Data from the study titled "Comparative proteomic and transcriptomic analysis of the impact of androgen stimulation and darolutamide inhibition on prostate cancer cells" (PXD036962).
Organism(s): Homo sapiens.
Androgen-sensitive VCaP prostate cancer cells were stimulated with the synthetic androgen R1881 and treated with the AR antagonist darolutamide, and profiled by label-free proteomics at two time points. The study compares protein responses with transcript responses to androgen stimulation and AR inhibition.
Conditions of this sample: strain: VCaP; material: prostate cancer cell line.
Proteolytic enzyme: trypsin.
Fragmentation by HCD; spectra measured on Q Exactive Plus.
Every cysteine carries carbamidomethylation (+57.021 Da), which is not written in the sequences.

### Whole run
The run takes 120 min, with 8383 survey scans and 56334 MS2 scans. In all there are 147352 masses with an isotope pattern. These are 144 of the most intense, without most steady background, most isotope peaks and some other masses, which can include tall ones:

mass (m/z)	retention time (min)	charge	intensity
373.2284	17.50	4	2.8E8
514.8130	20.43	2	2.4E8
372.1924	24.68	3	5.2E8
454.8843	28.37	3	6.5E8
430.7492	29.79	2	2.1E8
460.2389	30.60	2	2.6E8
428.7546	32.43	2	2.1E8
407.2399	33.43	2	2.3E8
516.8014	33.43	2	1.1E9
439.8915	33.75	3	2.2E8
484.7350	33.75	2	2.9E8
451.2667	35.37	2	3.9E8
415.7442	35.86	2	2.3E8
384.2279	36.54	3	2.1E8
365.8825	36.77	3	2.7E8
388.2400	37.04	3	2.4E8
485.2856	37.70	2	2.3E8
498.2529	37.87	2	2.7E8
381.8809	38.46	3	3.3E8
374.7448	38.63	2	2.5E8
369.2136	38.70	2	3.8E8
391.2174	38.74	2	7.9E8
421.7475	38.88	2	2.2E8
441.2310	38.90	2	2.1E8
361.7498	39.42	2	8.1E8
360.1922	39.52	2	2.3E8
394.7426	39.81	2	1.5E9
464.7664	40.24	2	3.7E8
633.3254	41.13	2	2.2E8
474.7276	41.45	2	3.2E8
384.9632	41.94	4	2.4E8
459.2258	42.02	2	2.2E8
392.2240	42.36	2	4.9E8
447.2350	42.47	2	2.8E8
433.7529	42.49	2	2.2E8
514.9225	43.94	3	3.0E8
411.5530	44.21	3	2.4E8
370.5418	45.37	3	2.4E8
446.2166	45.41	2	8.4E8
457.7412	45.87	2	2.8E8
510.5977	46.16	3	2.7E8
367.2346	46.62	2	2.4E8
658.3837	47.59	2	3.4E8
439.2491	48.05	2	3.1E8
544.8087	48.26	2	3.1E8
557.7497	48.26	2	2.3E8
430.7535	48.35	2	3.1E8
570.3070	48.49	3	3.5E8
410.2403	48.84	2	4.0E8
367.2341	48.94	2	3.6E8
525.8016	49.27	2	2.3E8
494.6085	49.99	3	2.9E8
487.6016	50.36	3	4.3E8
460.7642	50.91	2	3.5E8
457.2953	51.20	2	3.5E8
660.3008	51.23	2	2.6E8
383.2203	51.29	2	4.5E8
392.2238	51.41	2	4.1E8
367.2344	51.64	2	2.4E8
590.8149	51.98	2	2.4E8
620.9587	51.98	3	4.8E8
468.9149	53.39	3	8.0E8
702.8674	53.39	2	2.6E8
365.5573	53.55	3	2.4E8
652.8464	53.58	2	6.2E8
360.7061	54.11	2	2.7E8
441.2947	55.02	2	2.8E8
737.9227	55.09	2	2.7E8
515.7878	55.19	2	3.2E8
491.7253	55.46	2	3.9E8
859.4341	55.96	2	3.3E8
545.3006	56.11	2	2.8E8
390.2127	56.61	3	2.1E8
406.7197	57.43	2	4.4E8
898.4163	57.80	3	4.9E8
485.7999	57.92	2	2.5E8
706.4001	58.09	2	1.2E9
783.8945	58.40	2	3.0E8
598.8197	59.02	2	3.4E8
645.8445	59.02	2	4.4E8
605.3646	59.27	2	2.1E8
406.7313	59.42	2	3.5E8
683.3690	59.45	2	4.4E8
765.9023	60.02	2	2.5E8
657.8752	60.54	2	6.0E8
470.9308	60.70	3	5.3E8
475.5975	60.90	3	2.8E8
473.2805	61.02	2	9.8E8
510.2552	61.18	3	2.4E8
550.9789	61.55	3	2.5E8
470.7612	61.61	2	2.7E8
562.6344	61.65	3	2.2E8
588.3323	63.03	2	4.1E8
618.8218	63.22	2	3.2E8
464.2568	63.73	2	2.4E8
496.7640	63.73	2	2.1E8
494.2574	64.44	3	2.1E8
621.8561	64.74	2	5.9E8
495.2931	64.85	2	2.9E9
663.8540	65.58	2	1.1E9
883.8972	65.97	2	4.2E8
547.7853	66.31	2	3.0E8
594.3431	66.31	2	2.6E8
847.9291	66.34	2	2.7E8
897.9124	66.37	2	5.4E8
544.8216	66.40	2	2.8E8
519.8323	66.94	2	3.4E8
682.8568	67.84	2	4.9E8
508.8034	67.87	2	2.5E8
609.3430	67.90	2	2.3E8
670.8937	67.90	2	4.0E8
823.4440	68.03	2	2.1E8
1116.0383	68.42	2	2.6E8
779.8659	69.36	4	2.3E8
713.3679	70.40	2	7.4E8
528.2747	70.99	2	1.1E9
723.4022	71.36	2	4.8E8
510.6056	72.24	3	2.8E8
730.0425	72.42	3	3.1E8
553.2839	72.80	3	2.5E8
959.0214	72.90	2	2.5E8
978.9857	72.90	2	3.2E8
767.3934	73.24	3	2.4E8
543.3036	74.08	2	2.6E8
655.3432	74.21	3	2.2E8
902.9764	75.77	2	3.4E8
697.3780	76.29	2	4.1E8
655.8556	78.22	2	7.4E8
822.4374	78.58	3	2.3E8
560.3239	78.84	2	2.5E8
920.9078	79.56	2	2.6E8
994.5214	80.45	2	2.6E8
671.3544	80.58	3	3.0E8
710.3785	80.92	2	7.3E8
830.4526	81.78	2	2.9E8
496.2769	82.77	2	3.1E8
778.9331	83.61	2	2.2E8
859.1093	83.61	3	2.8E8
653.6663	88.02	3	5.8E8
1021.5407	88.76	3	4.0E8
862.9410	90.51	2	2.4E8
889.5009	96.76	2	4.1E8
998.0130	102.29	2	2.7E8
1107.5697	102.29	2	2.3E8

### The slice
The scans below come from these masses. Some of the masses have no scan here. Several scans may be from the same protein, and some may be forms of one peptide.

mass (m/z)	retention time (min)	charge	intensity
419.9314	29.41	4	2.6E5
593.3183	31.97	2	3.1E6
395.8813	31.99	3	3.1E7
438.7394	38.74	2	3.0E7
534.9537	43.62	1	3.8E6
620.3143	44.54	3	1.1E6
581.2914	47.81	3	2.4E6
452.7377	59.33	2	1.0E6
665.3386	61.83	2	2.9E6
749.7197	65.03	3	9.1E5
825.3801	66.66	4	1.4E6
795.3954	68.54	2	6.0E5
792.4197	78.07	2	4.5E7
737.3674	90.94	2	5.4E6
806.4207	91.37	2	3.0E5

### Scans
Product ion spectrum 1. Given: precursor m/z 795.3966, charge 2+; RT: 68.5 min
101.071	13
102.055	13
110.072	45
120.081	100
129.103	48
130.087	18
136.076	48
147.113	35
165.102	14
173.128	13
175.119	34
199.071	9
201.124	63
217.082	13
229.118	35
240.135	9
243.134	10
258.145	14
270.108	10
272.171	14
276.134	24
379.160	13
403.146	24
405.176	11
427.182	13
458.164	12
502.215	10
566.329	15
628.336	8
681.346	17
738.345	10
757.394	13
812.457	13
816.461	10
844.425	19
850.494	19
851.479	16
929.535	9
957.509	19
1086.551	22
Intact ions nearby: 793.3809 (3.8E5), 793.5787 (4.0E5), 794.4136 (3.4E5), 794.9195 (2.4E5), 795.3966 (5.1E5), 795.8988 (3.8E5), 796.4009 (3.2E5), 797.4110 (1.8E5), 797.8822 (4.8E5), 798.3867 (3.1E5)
Rank 1: DIFQEIYDKQYK
Estimated confidence: 0.99
Matched peaks:
101.071 immonium Q
102.055 immonium E
120.081 immonium F
129.103 y1-18
130.087 y1-17
136.076 immonium Y
147.113 y1
201.124 a2
229.118 b2
243.134 int(EI)
276.134 int(FQ)
405.176 int(FQE)
566.329 y4
681.346 y5
844.425 y6
957.509 y7
1086.551 y8

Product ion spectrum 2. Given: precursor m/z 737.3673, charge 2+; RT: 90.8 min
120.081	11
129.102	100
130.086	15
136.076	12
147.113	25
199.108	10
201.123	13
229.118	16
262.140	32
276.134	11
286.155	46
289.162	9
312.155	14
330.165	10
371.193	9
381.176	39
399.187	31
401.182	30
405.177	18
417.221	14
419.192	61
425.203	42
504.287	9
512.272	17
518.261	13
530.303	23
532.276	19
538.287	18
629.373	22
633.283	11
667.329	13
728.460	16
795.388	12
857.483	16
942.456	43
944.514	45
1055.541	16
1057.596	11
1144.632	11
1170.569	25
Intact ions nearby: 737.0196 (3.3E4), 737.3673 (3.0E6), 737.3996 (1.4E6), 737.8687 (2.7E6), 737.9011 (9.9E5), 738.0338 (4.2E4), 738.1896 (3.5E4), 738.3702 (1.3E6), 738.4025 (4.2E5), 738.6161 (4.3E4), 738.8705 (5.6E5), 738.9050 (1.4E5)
Rank 1: (fo)-FKDIFQEIYDK
Estimated confidence: 0.90
Matched peaks:
120.081 immonium F
129.102 y1-18
130.086 y1-17
136.076 immonium Y
147.113 y1
201.123 int(DI-28)
229.118 int(DI)
262.140 y2
276.134 int(FQ)
286.155 b2-18
371.193 int(QEI)
401.182 b3-18
405.177 int(FQE)
419.192 b3
425.203 y3
518.261 int(IFQE)
532.276 b4
538.287 y4
667.329 y5
795.388 y6
942.456 y7
1055.541 y8
1170.569 y9

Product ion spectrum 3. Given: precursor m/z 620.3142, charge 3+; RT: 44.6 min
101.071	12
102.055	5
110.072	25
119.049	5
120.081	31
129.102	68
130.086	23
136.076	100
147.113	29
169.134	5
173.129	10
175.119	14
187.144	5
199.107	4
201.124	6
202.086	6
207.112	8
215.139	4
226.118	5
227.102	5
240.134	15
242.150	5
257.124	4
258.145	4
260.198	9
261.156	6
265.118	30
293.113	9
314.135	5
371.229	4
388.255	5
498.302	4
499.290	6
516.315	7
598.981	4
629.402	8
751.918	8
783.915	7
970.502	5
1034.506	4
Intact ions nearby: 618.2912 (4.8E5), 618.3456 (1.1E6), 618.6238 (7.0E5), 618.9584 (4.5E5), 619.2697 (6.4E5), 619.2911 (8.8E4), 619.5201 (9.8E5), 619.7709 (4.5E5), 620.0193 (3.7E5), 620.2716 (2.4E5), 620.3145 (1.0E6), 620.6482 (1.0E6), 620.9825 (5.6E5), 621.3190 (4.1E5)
Rank 1: YEKEKFEEM(ox)IQQIK
Estimated confidence: 0.99
Matched peaks:
101.071 immonium Q
102.055 immonium E
120.081 immonium F
129.102 y1-18
130.086 y1-17
136.076 immonium Y
147.113 y1
240.134 int(EK-18)
242.150 int(IQ)
257.124 int(QQ)
258.145 int(EK)
260.198 y2
265.118 a2
293.113 b2
371.229 y3-17
388.255 y3
498.302 y4-18
499.290 y4-17
516.315 y4
598.981 p-64(3+)
629.402 y5
751.918 y12-64(2+)
783.915 y12(2+)

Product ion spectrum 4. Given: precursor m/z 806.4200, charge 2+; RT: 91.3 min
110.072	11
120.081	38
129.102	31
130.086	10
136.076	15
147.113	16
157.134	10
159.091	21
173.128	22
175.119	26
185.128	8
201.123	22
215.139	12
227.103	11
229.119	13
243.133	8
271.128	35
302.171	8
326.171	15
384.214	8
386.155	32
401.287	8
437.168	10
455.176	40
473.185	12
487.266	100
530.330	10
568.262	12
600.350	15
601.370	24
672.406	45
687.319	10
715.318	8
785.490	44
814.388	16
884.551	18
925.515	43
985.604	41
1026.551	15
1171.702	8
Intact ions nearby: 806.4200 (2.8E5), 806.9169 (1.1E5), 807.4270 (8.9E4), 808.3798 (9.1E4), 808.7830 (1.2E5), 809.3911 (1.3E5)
Rank 1: (fo)-ELDSITPEVLPGWK
Estimated confidence: 0.90
Matched peaks:
129.102 y1-18
130.086 y1-17
147.113 y1
159.091 immonium W
173.128 int(SI-28)
201.123 int(SI)
215.139 int(IT)
227.103 int(PE)
229.119 int(LD)
243.133 a2
271.128 b2
302.171 int(SIT)
326.171 int(PEV)
386.155 b3
455.176 b4-18
473.185 b4
487.266 y4
568.262 b5-18
600.350 y5
687.319 b6
925.515 y8
1026.551 y9

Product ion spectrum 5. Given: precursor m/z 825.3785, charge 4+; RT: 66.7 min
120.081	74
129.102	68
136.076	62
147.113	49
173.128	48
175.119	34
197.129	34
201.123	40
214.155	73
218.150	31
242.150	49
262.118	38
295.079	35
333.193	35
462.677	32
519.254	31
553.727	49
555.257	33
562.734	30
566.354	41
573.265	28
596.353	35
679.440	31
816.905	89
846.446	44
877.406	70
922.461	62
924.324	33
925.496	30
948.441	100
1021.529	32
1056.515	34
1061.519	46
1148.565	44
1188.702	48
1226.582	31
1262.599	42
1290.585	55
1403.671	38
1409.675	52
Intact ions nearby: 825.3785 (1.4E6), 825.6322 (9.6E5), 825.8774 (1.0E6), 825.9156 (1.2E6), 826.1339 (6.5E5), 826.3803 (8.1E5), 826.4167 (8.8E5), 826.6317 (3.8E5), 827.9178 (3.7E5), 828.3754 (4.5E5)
Rank 1: M(diox)MVDKDGDVTVTNDGATILSM(ox)MDVDHQIAK
Estimated confidence: 0.20
Also possible: MM(diox)VDKDGDVTVTNDGATILSM(ox)MDVDHQIAK 0.15; another sequence or form 0.65
Same sequence; the site is what is uncertain.
Matched peaks, assuming the first:
129.102 y1-18
147.113 y1
201.123 y2-17
218.150 y2
295.079 b2
462.677 b8(2+)
553.727 b10-18(2+)
562.734 b10(2+)
596.353 y5
1056.515 y9
1226.582 y11-64
1290.585 y11
1403.671 y12

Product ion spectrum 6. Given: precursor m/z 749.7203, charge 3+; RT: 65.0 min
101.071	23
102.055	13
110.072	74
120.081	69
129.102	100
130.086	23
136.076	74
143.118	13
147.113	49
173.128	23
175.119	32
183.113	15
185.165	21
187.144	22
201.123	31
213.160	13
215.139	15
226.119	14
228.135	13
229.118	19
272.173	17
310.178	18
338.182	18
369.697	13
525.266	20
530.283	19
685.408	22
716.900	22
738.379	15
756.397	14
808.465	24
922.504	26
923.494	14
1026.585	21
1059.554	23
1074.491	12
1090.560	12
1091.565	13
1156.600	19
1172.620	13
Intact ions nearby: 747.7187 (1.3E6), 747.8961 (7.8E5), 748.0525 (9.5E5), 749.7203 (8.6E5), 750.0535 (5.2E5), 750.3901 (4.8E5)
Rank 1: unidentified

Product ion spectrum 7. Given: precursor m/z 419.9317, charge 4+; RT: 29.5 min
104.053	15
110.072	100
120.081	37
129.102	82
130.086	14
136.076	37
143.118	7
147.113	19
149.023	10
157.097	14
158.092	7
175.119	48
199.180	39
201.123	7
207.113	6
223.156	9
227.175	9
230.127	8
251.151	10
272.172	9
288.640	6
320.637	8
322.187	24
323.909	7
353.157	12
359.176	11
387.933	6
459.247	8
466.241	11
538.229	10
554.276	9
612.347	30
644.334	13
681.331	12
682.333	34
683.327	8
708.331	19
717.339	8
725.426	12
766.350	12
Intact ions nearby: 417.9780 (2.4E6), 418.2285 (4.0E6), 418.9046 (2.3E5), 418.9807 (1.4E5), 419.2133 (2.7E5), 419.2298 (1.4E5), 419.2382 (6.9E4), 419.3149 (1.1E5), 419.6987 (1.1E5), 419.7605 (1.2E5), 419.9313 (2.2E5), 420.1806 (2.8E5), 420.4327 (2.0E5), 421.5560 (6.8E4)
Rank 1: HM(ox)M(ox)YHLDGNSHFR
Estimated confidence: 0.90
Matched peaks:
104.053 immonium M
110.072 immonium H
120.081 immonium F
136.076 immonium Y
158.092 y1-17
175.119 y1
223.156 int(HL-28)
230.127 y3(2+)
251.151 int(HL)
322.187 y2
359.176 y6(2+)
459.247 y3
717.339 y6

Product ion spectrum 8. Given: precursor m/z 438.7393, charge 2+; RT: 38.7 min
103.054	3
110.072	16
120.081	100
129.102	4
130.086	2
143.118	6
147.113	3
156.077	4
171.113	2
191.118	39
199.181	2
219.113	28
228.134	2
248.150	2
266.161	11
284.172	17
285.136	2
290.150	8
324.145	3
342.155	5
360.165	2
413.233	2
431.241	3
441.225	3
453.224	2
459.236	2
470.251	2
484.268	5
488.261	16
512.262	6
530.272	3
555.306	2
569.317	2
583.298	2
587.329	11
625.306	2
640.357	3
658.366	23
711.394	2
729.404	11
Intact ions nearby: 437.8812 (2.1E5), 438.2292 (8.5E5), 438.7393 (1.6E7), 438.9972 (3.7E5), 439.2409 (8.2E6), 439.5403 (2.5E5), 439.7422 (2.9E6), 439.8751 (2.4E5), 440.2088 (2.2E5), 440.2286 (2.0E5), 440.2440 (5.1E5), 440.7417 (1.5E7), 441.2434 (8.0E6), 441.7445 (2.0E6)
Rank 1: FAAVGFHK
Estimated confidence: 0.99
Matched peaks:
110.072 immonium H
120.081 immonium F
129.102 y1-18
130.086 y1-17
143.118 int(AV-28)
147.113 y1
171.113 int(AV)
191.118 a2
219.113 b2
228.134 int(AVG)
266.161 y2-18
284.172 y2
285.136 int(FH)
290.150 b3
342.155 int(GFH)
431.241 y3
441.225 int(VGFH)
470.251 y4-18
488.261 y4
587.329 y5
658.366 y6
729.404 y7

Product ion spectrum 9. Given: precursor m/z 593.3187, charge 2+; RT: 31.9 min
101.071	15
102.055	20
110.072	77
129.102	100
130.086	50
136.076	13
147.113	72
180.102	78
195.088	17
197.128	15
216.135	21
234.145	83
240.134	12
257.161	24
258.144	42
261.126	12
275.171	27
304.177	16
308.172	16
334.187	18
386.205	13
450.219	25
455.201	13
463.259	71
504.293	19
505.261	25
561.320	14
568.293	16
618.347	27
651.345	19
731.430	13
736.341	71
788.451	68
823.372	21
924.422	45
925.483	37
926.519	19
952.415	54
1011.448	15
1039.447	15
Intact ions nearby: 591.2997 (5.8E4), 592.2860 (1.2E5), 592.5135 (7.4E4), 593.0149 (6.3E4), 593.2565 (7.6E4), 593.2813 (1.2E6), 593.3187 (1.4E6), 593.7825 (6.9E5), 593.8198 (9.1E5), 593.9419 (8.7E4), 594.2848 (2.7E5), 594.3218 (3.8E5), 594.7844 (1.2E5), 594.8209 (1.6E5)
Rank 1: LM(ox)HGILTEQK
Estimated confidence: 0.99
Matched peaks:
101.071 immonium Q
102.055 immonium E
110.072 immonium H
129.102 y1-18
130.086 y1-17
147.113 y1
197.128 b2-64
257.161 y2-18
258.144 y2-17
261.126 b2
275.171 y2
308.172 int(HGI)
334.187 b3-64
386.205 y3-18
463.259 y8(2+)
504.293 b5-64
505.261 y4
561.320 p-64(2+)
568.293 b5
618.347 y5
731.430 y6
788.451 y7
Another precursor seems to contribute: RFPGYDSESK, 2+, precursor 593.28. Ions: y2 234.145, b2 304.177, y4 450.219, b6 736.341, b7 823.372, b8 952.415, b9 1039.447

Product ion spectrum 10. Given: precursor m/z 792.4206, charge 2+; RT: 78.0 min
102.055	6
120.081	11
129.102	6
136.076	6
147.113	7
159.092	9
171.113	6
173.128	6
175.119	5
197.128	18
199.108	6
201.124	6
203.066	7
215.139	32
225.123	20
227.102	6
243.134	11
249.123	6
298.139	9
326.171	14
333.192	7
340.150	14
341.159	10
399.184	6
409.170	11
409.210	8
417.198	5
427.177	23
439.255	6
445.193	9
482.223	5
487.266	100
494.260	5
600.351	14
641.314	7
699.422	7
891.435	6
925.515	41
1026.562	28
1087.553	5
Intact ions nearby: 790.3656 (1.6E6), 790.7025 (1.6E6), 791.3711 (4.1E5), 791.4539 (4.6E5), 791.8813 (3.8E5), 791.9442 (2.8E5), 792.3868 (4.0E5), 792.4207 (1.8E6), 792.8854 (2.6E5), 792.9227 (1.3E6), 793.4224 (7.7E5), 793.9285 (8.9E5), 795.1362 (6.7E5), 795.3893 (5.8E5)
Relative to scan 4, the neutral mass is about 28.00 Da lighter. The peaks in common include that scan's y1, y4, y5, y8 and y9. Shifted by that mass: that scan's b2 to 243.134, b4 to 445.193.
Rank 1: ELDSITPEVLPGWK
Estimated confidence: 0.99
Matched peaks:
102.055 a1
129.102 y1-18
147.113 y1
159.092 immonium W
171.113 int(TP-28)
173.128 int(SI-28)
199.108 int(TP)
201.124 int(SI)
203.066 int(DS)
215.139 a2
225.123 b2-18
227.102 int(PE)
243.134 b2
326.171 int(PEV)
333.192 y2
340.150 b3-18
341.159 int(PGW)
417.198 a4
439.255 int(PEVL)
445.193 b4
487.266 y4
600.351 y5
641.314 b6-18
699.422 y6
925.515 y8
1026.562 y9

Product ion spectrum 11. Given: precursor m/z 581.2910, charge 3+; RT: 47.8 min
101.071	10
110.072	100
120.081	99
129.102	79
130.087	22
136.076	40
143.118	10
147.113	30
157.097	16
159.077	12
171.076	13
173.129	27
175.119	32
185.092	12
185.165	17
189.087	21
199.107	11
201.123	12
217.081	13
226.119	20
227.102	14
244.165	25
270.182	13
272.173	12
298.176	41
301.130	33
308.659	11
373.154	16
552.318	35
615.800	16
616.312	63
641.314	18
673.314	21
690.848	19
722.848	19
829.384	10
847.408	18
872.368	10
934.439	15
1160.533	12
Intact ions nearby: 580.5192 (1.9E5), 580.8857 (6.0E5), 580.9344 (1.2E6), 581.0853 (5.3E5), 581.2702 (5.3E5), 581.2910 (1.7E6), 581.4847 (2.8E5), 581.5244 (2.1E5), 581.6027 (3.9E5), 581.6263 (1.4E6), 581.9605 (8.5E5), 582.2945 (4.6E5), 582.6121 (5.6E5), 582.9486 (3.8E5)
Rank 1: (fo)-GVIVDKDFSHPQM(ox)PK
Estimated confidence: 0.80
Also possible: another sequence or form 0.20
Matched peaks:
101.071 immonium Q
110.072 immonium H
120.081 immonium F
129.102 y1-18
130.087 y1-17
147.113 y1
157.097 a2
185.092 b2
226.119 int(PQ)
244.165 y2
270.182 a3
298.176 b3
308.659 y5(2+)
373.154 int(PQM(ox))
615.800 y10(2+)
616.312 y5
641.314 y11-64(2+)
673.314 y11(2+)
690.848 y12-64(2+)
722.848 y12(2+)

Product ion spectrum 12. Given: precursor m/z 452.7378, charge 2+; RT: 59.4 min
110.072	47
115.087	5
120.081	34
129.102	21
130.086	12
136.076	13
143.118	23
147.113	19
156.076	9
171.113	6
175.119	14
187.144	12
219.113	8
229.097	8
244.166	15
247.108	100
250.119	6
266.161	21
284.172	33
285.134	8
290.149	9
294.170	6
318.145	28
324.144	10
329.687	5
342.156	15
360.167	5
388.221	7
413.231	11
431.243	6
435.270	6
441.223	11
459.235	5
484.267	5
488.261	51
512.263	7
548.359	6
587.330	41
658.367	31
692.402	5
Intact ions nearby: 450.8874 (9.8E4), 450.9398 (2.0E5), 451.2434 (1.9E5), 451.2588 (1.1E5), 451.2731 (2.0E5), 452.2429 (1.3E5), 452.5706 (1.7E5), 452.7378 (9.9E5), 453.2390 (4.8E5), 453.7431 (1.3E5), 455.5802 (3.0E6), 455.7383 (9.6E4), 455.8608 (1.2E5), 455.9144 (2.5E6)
Compared with scan 8, the neutral mass is about 28.00 Da heavier. Shared peaks include that scan's y1, y2, y3, y4, y5 and y6. Shifted by that mass: scan 8's b2 to 247.108, b3 to 318.145.
Rank 1: (fo)-FAAVGFHK
Estimated confidence: 0.85
Also possible: another sequence or form 0.15
Matched peaks:
110.072 immonium H
120.081 immonium F
129.102 y1-18
130.086 y1-17
143.118 int(AV-28)
147.113 y1
171.113 int(AV)
219.113 a2
229.097 b2-18
247.108 b2
266.161 y2-18
284.172 y2
285.134 int(FH)
290.149 a3
294.170 y5(2+)
318.145 b3
329.687 y6(2+)
342.156 int(GFH)
413.231 y3-18
431.243 y3
441.223 int(VGFH)
488.261 y4
587.330 y5
658.367 y6

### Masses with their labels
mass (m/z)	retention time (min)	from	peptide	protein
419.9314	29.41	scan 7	HM(ox)M(ox)YHLDGNSHFR	ZNF644
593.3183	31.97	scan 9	LM(ox)HGILTEQK	HSD17B11
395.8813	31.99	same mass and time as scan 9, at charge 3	LM(ox)HGILTEQK	HSD17B11
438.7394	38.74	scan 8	FAAVGFHK	HSD17B11
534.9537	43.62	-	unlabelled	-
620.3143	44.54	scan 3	YEKEKFEEM(ox)IQQIK	CCT5
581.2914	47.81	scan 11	(fo)-GVIVDKDFSHPQM(ox)PK (uncertain)	CCT5, if the peptide is right
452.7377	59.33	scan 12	(fo)-FAAVGFHK	HSD17B11
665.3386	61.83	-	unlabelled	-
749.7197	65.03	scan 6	unlabelled	-
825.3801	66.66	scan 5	M(diox)MVDKDGDVTVTNDGATILSM(ox)MDVDHQIAK (only a guess)	CCT5, if the peptide is right
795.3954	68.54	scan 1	DIFQEIYDKQYK	IDH1
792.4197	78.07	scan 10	ELDSITPEVLPGWK	IMMT
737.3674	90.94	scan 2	(fo)-FKDIFQEIYDK	IDH1
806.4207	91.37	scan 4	(fo)-ELDSITPEVLPGWK	IMMT

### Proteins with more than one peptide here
- Scans 1 and 2: 2 peptides of Isocitrate dehydrogenase [NADP] cytoplasmic (IDH1, O75874). These scans cover residues 223-236 of its 414 residues.
- Scans 8, 9 and 12: 2 peptides of Estradiol 17-beta-dehydrogenase 11 (HSD17B11, Q8NBQ5). These scans cover residues 190-197 and 246-255 of its 300 residues.